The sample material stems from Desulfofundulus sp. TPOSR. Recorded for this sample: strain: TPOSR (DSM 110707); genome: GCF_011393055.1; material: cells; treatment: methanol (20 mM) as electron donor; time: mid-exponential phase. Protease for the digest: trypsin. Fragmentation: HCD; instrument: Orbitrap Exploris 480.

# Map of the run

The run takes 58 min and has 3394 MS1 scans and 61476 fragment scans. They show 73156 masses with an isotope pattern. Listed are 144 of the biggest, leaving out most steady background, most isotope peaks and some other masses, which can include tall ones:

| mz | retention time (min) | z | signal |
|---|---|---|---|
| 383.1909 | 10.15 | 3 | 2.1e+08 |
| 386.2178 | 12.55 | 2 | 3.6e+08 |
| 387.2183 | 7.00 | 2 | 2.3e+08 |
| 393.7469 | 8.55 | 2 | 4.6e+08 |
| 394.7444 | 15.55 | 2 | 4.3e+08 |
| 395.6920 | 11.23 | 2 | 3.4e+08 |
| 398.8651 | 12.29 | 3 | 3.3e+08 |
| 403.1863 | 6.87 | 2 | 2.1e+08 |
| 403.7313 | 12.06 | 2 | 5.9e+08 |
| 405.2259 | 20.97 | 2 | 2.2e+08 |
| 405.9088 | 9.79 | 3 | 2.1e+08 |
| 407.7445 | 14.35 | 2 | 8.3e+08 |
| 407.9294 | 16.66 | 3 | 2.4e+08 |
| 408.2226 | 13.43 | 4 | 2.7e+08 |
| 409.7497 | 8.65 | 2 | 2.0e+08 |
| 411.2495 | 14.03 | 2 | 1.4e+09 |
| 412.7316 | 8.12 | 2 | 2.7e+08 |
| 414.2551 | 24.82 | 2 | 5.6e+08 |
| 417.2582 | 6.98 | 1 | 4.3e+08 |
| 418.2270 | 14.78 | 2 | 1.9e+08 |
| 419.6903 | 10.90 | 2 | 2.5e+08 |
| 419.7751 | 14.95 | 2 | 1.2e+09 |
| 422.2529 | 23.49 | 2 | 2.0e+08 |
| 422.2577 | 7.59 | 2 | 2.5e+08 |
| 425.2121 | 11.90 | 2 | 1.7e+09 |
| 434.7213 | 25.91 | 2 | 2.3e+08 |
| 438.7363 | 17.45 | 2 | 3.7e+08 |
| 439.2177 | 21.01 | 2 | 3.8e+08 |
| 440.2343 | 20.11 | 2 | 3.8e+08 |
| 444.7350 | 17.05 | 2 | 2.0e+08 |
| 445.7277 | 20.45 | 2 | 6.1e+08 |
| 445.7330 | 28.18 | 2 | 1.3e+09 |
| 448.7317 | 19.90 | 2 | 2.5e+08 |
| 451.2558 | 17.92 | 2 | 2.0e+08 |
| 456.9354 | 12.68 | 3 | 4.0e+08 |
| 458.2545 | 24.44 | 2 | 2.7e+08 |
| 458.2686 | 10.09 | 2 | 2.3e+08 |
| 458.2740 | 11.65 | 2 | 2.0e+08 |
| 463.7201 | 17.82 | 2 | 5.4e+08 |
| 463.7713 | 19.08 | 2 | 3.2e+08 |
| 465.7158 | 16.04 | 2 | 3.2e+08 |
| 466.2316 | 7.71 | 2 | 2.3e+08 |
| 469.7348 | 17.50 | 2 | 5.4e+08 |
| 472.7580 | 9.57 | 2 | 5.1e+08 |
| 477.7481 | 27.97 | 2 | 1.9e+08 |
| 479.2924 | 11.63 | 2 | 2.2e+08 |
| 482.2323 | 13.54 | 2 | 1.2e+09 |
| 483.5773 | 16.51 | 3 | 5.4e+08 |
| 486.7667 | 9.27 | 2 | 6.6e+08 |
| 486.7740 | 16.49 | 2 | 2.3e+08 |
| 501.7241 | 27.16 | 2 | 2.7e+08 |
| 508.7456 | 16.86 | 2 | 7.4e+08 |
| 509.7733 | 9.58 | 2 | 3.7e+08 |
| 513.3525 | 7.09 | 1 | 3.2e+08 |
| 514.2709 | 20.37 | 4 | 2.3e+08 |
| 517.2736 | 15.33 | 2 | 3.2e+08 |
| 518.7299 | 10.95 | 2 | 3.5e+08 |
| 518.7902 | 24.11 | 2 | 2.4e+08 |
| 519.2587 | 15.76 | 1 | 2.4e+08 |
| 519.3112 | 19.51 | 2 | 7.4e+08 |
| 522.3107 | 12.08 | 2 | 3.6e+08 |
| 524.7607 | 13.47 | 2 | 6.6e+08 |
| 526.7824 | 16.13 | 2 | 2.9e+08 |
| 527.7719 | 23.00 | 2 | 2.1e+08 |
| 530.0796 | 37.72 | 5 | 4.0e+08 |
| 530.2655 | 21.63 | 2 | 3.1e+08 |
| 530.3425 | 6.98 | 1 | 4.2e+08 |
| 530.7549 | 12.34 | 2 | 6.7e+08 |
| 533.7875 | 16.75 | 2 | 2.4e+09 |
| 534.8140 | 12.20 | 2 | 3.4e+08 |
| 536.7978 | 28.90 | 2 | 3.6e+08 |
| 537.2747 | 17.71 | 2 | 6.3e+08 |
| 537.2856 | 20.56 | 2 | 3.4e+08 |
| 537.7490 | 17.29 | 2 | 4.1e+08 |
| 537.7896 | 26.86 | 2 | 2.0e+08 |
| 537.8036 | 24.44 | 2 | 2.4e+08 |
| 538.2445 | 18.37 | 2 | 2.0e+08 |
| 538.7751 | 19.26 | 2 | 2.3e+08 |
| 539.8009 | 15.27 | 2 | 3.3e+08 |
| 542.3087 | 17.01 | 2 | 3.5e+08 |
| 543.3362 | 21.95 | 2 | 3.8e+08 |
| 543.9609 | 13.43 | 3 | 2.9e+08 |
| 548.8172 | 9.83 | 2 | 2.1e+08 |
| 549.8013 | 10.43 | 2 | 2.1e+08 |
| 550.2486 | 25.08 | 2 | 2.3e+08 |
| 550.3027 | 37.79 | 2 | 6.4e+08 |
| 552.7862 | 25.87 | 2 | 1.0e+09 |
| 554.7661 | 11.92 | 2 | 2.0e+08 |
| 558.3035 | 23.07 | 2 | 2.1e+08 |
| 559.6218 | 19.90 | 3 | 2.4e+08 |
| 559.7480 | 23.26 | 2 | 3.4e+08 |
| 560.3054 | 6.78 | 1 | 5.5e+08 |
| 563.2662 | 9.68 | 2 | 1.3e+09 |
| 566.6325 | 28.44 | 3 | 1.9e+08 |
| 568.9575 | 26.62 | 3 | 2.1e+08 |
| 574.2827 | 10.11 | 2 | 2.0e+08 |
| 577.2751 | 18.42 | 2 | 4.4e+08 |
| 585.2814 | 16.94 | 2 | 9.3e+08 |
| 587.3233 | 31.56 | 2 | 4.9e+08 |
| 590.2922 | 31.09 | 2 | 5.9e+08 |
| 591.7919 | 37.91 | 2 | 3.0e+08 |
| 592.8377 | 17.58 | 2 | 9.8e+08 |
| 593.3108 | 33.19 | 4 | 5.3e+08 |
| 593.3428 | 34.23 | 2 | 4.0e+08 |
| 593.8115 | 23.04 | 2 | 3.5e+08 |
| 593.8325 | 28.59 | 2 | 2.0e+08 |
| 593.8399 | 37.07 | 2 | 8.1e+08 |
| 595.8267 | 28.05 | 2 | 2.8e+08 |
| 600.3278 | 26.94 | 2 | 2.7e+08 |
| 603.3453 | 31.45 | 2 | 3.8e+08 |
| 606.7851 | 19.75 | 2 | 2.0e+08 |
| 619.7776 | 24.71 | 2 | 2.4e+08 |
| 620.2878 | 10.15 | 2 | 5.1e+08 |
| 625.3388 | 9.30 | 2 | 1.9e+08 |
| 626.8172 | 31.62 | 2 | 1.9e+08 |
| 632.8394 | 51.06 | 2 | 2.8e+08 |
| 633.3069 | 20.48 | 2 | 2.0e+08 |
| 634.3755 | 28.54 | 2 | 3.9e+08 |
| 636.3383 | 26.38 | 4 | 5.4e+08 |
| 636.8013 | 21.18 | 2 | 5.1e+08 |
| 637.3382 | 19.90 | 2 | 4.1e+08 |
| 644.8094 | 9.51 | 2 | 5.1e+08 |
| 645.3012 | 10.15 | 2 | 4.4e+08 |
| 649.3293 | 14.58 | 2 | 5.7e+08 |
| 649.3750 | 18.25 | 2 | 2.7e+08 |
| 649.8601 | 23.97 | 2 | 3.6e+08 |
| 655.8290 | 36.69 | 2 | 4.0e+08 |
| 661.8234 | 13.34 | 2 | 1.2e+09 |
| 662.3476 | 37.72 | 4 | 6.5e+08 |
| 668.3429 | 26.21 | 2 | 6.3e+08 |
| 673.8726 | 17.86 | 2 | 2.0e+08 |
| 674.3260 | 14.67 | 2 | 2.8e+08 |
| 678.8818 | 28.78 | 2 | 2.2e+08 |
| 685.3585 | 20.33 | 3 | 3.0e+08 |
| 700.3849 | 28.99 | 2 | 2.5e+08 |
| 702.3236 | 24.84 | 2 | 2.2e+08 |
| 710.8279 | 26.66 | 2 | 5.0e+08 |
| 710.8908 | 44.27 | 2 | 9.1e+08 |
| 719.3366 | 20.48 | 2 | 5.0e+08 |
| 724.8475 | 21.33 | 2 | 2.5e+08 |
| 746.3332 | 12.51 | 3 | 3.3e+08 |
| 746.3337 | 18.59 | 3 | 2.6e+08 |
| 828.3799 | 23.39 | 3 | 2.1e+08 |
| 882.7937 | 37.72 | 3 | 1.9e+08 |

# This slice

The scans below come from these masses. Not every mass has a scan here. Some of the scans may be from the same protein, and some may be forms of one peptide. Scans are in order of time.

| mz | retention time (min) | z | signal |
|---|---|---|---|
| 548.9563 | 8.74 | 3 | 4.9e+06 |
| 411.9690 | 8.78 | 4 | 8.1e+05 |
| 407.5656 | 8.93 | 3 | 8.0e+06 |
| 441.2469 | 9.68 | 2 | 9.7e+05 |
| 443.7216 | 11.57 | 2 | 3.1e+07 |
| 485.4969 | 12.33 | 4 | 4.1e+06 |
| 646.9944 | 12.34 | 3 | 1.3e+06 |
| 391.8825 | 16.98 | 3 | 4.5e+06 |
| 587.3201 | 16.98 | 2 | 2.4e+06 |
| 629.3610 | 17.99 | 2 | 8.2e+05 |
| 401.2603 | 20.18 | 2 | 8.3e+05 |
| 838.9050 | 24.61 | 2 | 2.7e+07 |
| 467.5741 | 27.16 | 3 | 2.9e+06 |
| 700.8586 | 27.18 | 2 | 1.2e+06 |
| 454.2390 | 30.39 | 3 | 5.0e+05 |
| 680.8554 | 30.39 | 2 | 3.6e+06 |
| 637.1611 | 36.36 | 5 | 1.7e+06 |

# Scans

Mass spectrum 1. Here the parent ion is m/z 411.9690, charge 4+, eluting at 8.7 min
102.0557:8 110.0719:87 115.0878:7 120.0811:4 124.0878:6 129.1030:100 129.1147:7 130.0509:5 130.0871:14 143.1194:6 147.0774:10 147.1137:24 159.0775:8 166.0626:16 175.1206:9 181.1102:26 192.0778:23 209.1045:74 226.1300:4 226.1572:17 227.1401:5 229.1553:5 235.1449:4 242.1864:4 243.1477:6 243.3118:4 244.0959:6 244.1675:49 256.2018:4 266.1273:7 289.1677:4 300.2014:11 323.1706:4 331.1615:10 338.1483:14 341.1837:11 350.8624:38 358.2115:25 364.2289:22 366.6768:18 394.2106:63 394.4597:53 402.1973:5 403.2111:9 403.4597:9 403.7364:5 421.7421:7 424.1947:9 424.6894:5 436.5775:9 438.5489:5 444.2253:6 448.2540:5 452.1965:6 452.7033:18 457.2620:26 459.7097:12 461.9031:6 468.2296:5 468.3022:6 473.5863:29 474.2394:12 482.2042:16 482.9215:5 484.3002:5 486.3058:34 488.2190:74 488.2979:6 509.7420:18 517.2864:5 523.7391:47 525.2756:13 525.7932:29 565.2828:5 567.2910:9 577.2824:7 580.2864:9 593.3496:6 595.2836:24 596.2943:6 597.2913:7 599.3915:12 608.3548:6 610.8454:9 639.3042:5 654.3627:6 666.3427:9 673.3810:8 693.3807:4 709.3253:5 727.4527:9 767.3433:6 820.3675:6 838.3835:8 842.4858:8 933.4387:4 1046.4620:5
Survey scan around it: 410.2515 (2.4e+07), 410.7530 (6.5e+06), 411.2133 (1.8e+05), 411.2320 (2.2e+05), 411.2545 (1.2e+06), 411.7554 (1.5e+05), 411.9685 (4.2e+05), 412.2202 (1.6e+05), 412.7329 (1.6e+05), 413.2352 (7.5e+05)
Candidate peptides:
1. AHESGIHADGALKNPK [high]
Explained peaks:
102.0557,immonium E
110.0719,immonium H
129.1030,y1-H2O
130.0871,y1-NH3
147.1137,y1
181.1102,a2
209.1045,b2
226.1572,y2-H2O
227.1401,y2-NH3
235.1449,y4-NH3++
242.1864,internal LK
243.1477,internal KN
244.0959,internal ADG
244.1675,y2
300.2014,y5++
338.1483,b3
341.1837,y3-NH3
350.8624,y10+++
358.2115,y3
364.2289,y7++
366.6768,b7++
394.2106,y15++++
394.4597,y15++++ 13C
402.1973,b8++
421.7421,y8++
436.5775,y13+++
448.2540,y9-H2O++
457.2620,y9++
459.7097,b9++
482.2042,b5
486.3058,y4
488.2190,b10++
523.7391,b11++
525.2756,y15+++
525.7932,y10++
567.2910,a6
577.2824,b6-H2O
580.2864,b12++
595.2836,b6
599.3915,y5
610.8454,y12++
654.3627,y13++
727.4527,y7
842.4858,y8
1046.4620,b11

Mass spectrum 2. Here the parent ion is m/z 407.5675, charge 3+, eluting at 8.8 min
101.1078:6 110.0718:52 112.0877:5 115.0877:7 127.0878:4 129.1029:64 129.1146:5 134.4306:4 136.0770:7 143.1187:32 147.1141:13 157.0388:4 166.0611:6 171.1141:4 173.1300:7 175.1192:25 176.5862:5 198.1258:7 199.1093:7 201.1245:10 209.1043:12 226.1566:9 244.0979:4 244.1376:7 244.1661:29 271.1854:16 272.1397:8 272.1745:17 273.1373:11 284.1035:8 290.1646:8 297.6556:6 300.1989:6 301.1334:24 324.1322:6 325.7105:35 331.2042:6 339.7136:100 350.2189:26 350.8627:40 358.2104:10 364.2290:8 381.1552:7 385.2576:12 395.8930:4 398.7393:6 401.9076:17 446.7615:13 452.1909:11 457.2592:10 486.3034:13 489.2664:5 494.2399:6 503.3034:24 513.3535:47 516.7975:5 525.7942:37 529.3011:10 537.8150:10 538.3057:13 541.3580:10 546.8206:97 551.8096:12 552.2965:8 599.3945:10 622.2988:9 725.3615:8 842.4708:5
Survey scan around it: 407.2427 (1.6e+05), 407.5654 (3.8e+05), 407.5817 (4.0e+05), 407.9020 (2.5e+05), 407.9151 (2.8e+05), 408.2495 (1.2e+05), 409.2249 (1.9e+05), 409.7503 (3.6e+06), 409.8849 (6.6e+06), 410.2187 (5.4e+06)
Compared with scan 1, this peptide measures about 424.17 Da lighter. Shared peaks include scan 1's y4, y5, y5++, y7++, y8, y9++, y10++ and y10+++. Shifted by that mass: scan 1's b6 to 171.1141 (b2 here), b11 to 622.2988 (b7 here).
Candidate peptides:
1. GIHADGALKNPK [high]
Explained peaks:
101.1078,immonium K
110.0718,immonium H
129.1029,y1-H2O
143.1187,a2
147.1141,y1
171.1141,b2
226.1566,y2-H2O
244.1661,y2
290.1646,b3-H2O
300.1989,y5++
324.1322,internal HAD
350.8627,y10+++
358.2104,y3
364.2290,y7++
381.1552,internal HADG
457.2592,y9++
486.3034,y4
489.2664,b10++
494.2399,b5
525.7942,y10++
599.3945,y5
622.2988,b7
842.4708,y8

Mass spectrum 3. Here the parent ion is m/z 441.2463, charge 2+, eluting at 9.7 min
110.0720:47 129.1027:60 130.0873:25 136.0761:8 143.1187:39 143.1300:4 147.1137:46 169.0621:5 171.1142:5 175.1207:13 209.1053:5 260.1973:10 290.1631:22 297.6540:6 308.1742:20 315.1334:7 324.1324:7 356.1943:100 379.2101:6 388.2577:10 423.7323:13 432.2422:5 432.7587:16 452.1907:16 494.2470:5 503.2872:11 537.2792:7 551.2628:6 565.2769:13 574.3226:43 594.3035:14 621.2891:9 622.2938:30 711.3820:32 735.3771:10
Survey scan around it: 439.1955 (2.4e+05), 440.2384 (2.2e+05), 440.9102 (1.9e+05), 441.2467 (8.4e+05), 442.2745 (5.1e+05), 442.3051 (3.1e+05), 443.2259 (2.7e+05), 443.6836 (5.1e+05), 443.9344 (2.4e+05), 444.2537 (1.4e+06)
Relative to scan 2, this peptide measures about 339.20 Da lighter. Recurring here: that scan's b2, b5, b7 and y1. Shifted by that mass, divided by the ion's charge: that scan's y5 to 260.1973 (y2 here), y10++ to 356.1943 (y7++ here).
Candidate peptides:
1. GIHADGALK [high]
Explained peaks:
110.0720,immonium H
129.1027,y1-H2O
130.0873,y1-NH3
143.1187,a2
147.1137,y1
171.1142,b2
209.1053,internal HA
260.1973,y2
290.1631,b3-H2O
308.1742,b3
315.1334,internal ADGA
324.1324,internal HAD
356.1943,y7++
379.2101,b4
388.2577,y4
432.2422,precursor-H2O++
494.2470,b5
503.2872,y5
551.2628,b6
574.3226,y6
594.3035,a7
622.2938,b7
711.3820,y7
735.3771,b8

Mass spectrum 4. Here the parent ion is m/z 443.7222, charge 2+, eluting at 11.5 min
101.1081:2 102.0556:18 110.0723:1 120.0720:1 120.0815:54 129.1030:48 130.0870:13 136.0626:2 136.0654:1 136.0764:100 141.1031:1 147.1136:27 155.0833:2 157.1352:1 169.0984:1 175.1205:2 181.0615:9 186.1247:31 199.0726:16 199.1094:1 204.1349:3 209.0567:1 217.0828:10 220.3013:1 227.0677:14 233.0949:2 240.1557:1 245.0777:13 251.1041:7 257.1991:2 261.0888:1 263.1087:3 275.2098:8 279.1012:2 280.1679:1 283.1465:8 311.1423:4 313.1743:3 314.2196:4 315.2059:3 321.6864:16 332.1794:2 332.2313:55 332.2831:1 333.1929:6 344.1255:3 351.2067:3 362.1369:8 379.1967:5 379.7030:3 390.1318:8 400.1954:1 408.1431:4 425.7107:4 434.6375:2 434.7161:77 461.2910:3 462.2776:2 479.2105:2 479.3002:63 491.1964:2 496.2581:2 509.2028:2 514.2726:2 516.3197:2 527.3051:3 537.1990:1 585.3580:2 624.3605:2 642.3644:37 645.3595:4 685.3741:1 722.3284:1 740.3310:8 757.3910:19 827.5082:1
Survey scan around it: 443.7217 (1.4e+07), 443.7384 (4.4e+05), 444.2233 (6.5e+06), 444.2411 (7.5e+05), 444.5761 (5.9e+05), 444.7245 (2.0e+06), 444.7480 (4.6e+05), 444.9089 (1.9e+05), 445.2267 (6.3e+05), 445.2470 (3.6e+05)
Candidate peptides:
1. EDYFGKK [high]
Explained peaks:
101.1081,immonium K
102.0556,a1
120.0815,immonium F
129.1030,y1-H2O
130.0870,y1-NH3
136.0764,immonium Y
147.1136,y1
186.1247,internal GK
217.0828,a2
227.0677,b2-H2O
240.1557,y4++
245.0777,b2
251.1041,internal DY-CO
257.1991,y2-H2O
275.2098,y2
279.1012,internal DY
283.1465,internal YF-CO
311.1423,internal YF
313.1743,y5-NH3++
314.2196,y3-H2O
315.2059,y3-NH3
321.6864,y5++
332.2313,y3
333.1929,internal FGK
379.1967,y6++
390.1318,b3-H2O
408.1431,b3
434.7161,precursor-H2O++
461.2910,y4-H2O
462.2776,y4-NH3
479.3002,y4
496.2581,internal YFGK
537.1990,b4-H2O
642.3644,y5
740.3310,b6
757.3910,y6

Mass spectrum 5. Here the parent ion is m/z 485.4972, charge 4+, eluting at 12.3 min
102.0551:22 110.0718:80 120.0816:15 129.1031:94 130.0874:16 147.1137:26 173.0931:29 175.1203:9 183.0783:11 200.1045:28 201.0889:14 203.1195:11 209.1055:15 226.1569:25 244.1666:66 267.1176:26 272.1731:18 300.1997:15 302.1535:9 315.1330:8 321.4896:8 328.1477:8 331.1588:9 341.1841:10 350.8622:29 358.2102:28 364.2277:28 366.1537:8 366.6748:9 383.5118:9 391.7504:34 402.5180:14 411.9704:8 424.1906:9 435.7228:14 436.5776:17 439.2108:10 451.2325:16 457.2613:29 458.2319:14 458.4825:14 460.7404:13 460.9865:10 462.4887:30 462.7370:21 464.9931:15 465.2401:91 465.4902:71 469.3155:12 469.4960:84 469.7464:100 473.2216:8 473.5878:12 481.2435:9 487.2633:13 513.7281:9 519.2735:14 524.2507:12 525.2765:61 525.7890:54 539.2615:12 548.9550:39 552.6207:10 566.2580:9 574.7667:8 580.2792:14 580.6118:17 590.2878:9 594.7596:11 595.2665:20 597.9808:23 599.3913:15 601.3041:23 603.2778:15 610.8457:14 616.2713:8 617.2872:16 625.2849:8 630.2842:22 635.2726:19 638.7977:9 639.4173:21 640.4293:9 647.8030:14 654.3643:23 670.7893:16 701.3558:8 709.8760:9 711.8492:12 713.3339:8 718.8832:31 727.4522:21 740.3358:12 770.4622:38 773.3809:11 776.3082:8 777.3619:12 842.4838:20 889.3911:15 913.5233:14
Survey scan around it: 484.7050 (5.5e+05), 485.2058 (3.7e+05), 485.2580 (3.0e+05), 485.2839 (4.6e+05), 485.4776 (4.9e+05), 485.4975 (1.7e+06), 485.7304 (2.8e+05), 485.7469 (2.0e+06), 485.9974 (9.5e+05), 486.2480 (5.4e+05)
Relative to scan 1, this peptide measures about 294.11 Da heavier. Shared peaks include scan 1's y8, y9++, y10++, y10+++, y12++, y13++, y13+++ and y15+++. Moved by the same mass, divided by the ion's charge: scan 1's b5 to 776.3082 (b7 here), b6 to 889.3911 (b8 here), b7++ to 513.7281 (b9++ here), b10++ to 635.2726 (b12++ here), b11++ to 670.7893 (b13++ here).
Candidate peptides:
1. M[+15.9949]FAHESGIHADGALKNPK [high]
Explained peaks:
102.0551,immonium E
110.0718,immonium H
120.0816,immonium F
129.1031,y1-H2O
130.0874,y1-NH3
147.1137,y1
226.1569,y2-H2O
244.1666,y2
267.1176,a2
300.1997,y5++
302.1535,b3-CH4SO
315.1330,internal ADGA
341.1841,y3-NH3
350.8622,y10+++
358.2102,y3
364.2277,y7++
366.1537,b3
411.9704,y16++++
436.5776,y13+++
439.2108,b4-CH4SO
457.2613,y9++
469.4960,precursor-CH4SO++++
469.7464,precursor-CH4SO++++ 13C
481.2435,precursor-NH3++++
513.7281,b9++
525.2765,y15+++
525.7890,y10++
548.9550,y16+++
597.9808,y17+++
599.3913,y5
610.8457,y12++
635.2726,b12++
654.3643,y13++
670.7893,b13++
709.8760,y14-H2O++
718.8832,y14++
727.4522,y7
776.3082,b7
842.4838,y8
889.3911,b8
913.5233,y9

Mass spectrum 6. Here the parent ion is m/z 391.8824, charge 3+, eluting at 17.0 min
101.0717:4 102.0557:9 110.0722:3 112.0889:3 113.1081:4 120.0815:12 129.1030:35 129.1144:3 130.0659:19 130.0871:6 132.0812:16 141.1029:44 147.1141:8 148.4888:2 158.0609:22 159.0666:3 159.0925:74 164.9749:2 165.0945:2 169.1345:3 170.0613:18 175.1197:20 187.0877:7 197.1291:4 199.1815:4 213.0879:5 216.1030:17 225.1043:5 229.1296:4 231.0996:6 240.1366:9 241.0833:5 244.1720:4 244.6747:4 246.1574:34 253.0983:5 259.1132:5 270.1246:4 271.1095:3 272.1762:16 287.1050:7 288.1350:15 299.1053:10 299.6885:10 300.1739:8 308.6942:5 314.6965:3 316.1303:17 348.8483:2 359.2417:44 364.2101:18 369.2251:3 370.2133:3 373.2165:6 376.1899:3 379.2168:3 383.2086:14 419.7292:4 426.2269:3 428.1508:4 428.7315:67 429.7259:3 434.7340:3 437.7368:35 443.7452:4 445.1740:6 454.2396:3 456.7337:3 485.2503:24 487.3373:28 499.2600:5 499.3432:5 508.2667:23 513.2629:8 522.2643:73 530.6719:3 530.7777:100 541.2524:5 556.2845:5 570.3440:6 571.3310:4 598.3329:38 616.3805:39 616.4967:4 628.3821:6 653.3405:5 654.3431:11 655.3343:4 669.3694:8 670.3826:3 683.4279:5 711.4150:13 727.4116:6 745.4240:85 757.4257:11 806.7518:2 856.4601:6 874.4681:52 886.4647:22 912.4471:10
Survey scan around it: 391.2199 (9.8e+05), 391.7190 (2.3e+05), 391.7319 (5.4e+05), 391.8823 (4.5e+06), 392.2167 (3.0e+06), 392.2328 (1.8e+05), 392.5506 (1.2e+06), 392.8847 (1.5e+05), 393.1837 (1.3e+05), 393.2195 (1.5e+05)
Candidate peptides:
1. IWEEEKIAR [high]
Explained peaks:
102.0557,immonium E
112.0889,immonium R-NH3
129.1144,immonium R
159.0925,immonium W
175.1197,y1
229.1296,y2-NH3
244.1720,y4++
246.1574,y2
272.1762,a2
288.1350,internal WE-CO
299.6885,y5-H2O++
300.1739,b2
308.6942,y5++
316.1303,internal WE
359.2417,y3
364.2101,y6-H2O++
373.2165,y6++
428.7315,y7-H2O++
437.7368,y7++
445.1740,internal WEE
487.3373,y4
522.2643,y8-NH3++
530.7777,y8++
616.3805,y5
727.4116,y6-H2O
745.4240,y6
856.4601,y7-H2O
874.4681,y7

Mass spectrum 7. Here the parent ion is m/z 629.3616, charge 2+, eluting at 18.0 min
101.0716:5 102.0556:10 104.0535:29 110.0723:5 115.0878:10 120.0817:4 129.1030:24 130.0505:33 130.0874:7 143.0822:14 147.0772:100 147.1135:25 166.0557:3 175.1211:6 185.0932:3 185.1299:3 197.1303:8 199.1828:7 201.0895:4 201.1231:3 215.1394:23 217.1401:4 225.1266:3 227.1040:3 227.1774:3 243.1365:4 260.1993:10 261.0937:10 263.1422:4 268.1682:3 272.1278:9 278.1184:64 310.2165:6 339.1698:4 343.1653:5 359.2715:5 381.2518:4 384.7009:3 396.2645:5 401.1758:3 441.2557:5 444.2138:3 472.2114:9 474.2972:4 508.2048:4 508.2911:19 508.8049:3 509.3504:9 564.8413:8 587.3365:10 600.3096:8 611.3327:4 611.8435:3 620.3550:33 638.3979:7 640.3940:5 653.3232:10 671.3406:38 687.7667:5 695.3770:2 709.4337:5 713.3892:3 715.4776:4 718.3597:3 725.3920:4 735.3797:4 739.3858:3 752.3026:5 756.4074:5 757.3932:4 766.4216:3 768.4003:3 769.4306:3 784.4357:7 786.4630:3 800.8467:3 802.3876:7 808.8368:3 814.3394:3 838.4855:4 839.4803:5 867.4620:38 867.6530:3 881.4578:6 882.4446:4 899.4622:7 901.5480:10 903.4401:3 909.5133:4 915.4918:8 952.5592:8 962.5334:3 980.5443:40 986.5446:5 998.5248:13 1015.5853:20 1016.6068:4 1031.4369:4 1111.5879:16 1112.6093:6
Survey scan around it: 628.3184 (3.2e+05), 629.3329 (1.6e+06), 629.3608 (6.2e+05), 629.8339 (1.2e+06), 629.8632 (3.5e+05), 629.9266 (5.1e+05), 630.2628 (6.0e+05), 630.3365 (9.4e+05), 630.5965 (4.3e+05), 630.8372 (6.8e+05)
Candidate peptides:
1. ELNGEKIDVIK [high]
Explained peaks:
102.0556,a1
129.1030,y1-H2O
130.0874,y1-NH3
147.1135,y1
215.1394,a2
225.1266,b2-H2O
243.1365,b2
260.1993,y2
339.1698,b3-H2O
359.2715,y3
474.2972,y4
508.2911,y9++
564.8413,y10++
620.3550,precursor-H2O++
653.3232,b6-H2O
671.3406,b6
715.4776,y6
766.4216,b7-H2O
784.4357,b7
881.4578,b8-H2O
899.4622,b8
901.5480,y8
998.5248,b9
1015.5853,y9

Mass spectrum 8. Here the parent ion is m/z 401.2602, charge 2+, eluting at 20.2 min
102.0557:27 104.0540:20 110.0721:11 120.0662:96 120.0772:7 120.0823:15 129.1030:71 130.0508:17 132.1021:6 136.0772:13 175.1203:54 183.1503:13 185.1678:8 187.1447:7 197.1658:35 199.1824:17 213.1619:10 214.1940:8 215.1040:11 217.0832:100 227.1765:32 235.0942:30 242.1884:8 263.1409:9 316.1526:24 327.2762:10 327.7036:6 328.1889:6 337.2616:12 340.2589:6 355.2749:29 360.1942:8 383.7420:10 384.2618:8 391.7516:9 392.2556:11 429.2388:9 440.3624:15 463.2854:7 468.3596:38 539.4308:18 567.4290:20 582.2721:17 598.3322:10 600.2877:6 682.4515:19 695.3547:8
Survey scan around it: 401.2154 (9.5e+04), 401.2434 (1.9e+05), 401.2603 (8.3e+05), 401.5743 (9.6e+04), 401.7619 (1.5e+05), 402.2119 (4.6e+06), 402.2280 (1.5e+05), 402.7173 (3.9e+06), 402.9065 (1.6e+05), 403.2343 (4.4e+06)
Candidate peptides:
1. KIIIVDT [fairly high]
Explained peaks:
102.0557,y1-H2O
120.0662,y1
185.1678,internal IV-CO
199.1824,internal II-CO
213.1619,internal IV
214.1940,a2
215.1040,internal VD
217.0832,y2-H2O
227.1765,internal II
235.0942,y2
242.1884,b2
316.1526,y3-H2O
327.2762,a3
328.1889,internal IVD
337.2616,b3-H2O
355.2749,b3
392.2556,precursor-H2O++
429.2388,y4-H2O
440.3624,a4
468.3596,b4
539.4308,a5
567.4290,b5
682.4515,b6

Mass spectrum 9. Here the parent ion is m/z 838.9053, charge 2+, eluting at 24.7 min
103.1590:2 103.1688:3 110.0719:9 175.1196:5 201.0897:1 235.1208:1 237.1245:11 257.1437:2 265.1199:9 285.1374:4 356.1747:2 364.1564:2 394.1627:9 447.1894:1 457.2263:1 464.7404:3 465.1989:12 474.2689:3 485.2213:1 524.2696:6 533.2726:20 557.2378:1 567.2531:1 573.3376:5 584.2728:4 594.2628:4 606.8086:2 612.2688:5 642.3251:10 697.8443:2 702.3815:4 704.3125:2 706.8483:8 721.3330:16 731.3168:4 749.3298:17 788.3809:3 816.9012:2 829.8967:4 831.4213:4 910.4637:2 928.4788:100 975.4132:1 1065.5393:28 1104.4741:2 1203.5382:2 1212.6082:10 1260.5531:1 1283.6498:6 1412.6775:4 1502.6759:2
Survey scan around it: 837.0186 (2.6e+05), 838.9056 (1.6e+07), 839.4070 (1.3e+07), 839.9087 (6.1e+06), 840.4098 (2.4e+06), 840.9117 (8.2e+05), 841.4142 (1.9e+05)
Candidate peptides:
1. TYEAFHPEEVGLER [high]
Explained peaks:
110.0719,immonium H
175.1196,y1
201.0897,internal EA
235.1208,internal HP
237.1245,a2
265.1199,b2
285.1374,internal FH
356.1747,internal AFH
394.1627,b3
447.1894,b4-H2O
464.7404,y8++
465.1989,b4
474.2689,y4
524.2696,y9-H2O++
533.2726,y9++
573.3376,y5
584.2728,a5
594.2628,b5-H2O
606.8086,y10++
612.2688,b5
642.3251,y11++
697.8443,y12-H2O++
702.3815,y6
706.8483,y12++
721.3330,a6
731.3168,b6-H2O
749.3298,b6
788.3809,y13++
829.8967,precursor-H2O++
831.4213,y7
910.4637,y8-H2O
928.4788,y8
1065.5393,y9
1104.4741,b9
1203.5382,b10
1212.6082,y10
1260.5531,b11
1283.6498,y11
1412.6775,y12
1502.6759,b13

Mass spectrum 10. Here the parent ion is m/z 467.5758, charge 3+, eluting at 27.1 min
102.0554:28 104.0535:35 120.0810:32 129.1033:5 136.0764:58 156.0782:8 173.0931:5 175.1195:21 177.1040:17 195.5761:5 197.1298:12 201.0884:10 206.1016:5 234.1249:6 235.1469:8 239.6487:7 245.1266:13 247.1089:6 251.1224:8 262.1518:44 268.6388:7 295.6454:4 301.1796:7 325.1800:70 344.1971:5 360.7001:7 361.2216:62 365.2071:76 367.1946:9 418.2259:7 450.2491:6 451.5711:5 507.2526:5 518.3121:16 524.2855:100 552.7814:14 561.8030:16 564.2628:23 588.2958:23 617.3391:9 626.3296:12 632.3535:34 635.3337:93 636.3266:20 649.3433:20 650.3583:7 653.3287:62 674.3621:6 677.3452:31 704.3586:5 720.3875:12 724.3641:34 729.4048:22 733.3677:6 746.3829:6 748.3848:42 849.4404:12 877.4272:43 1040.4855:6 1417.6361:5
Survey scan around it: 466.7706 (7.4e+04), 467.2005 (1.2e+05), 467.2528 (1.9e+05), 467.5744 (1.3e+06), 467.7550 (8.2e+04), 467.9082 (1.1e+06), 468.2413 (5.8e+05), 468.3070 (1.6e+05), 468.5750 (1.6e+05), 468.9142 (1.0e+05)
Candidate peptides:
1. MFREIAEYVSR [high]
Explained peaks:
102.0554,immonium E
104.0535,immonium M
120.0810,immonium F
136.0764,immonium Y
173.0931,internal AE-CO
175.1195,y1
201.0884,internal AE
245.1266,y2-NH3
251.1224,a2
262.1518,y2
344.1971,y3-NH3
361.2216,y3
524.2855,y4
561.8030,y9++
564.2628,b4
626.3296,y10-H2O++
635.3337,y10++
653.3287,y5
677.3452,b5
720.3875,a6
724.3641,y6
748.3848,b6
877.4272,b7
1040.4855,b8

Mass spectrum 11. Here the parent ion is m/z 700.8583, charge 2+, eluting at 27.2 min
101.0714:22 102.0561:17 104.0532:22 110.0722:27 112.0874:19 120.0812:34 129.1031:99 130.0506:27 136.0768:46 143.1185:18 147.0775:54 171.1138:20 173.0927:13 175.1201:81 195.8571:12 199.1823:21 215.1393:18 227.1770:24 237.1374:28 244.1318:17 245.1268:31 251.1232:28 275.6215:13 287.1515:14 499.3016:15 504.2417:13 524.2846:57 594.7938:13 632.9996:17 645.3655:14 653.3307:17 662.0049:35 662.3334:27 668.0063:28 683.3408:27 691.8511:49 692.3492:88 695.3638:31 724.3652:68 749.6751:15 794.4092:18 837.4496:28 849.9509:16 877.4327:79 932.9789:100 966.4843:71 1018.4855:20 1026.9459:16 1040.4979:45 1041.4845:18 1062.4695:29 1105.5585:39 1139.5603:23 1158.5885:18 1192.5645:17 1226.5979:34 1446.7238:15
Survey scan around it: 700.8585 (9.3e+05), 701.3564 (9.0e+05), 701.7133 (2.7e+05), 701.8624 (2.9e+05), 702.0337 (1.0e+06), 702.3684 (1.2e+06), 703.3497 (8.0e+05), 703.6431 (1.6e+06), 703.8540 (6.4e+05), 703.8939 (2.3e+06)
Same neutral mass as scan 10, at another charge and at about the same time. The peaks in common include scan 10's b7, b8, y1, y4, y5 and y6.
Candidate peptides:
1. MFREIAEYVSR [high]
Explained peaks:
102.0561,immonium E
104.0532,immonium M
112.0874,immonium R-NH3
120.0812,immonium F
136.0768,immonium Y
175.1201,y1
245.1268,y2-NH3
251.1232,a2
524.2846,y4
653.3307,y5
691.8511,precursor-H2O++
692.3492,precursor-NH3++
724.3652,y6
837.4496,y7
877.4327,b7
966.4843,y8
1040.4979,b8
1105.5585,y9-NH3
1139.5603,b9
1226.5979,b10

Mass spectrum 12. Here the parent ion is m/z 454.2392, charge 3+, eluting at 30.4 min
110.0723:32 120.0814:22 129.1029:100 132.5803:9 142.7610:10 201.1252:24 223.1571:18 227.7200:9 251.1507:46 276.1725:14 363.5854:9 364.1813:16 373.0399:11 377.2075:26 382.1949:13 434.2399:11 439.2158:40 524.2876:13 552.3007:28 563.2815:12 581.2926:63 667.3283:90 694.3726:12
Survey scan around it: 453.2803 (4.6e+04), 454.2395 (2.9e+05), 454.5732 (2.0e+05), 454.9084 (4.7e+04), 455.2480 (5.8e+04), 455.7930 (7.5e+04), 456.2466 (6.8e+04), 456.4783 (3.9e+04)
Candidate peptides:
1. HLMGIDLGFKTE [high]
Explained peaks:
110.0723,immonium H
120.0814,immonium F
223.1571,a2
251.1507,b2
276.1725,internal FK
364.1813,b3-H2O
377.2075,y3
382.1949,b3
434.2399,internal GFKT
439.2158,b4
552.3007,b5
563.2815,y5-H2O
581.2926,y5
667.3283,b6
694.3726,y6

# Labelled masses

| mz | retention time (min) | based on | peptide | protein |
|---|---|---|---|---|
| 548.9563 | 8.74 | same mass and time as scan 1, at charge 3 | AHESGIHADGALKNPK | Homocitrate synthase NifV (A0A1M6IT90) |
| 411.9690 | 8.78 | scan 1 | AHESGIHADGALKNPK | Homocitrate synthase NifV (A0A1M6IT90) |
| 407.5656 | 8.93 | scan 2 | GIHADGALKNPK | Homocitrate synthase NifV (A0A1M6IT90) |
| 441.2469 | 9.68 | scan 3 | GIHADGALK | Homocitrate synthase NifV (A0A1M6IT90) |
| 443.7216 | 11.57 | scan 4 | EDYFGKK | Homocitrate synthase NifV (A0A1M6IT90) |
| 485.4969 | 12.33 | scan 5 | M[+15.9949]FAHESGIHADGALKNPK | Homocitrate synthase NifV (A0A1M6IT90) |
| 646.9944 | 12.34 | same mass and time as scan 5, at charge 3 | M[+15.9949]FAHESGIHADGALKNPK | Homocitrate synthase NifV (A0A1M6IT90) |
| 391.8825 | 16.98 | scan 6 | IWEEEKIAR | nusA |
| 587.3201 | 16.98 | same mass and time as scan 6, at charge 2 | IWEEEKIAR | nusA |
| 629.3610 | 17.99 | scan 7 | ELNGEKIDVIK | nusA |
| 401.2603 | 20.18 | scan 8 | KIIIVDT | a variant or close relative of Homocitrate synthase NifV (A0A1M6IT90) |
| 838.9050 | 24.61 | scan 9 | TYEAFHPEEVGLER | Homocitrate synthase NifV (A0A1M6IT90) |
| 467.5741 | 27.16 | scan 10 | MFREIAEYVSR | Homocitrate synthase NifV (A0A1M6IT90) |
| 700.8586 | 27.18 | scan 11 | MFREIAEYVSR | Homocitrate synthase NifV (A0A1M6IT90) |
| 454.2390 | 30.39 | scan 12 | HLMGIDLGFKTE | Homocitrate synthase NifV (A0A1M6IT90) |
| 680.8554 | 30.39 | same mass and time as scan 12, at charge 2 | HLMGIDLGFKTE | Homocitrate synthase NifV (A0A1M6IT90) |
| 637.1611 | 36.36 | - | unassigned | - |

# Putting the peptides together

- Scans 1, 2, 3, 4, 5, 8, 9, 10, 11 and 12: 9 peptides of Homocitrate synthase NifV (SAMN02745219_02409, A0A1M6IT90, Desulfofundulus thermosubterraneus) or of its close relatives.
- Scans 6 and 7: 2 peptides of Transcription termination/antitermination protein NusA (nusA, A0A1M6B4K7, Desulfofundulus thermosubterraneus). These scans cover residues 264-274 and 297-305 of its 361 residues.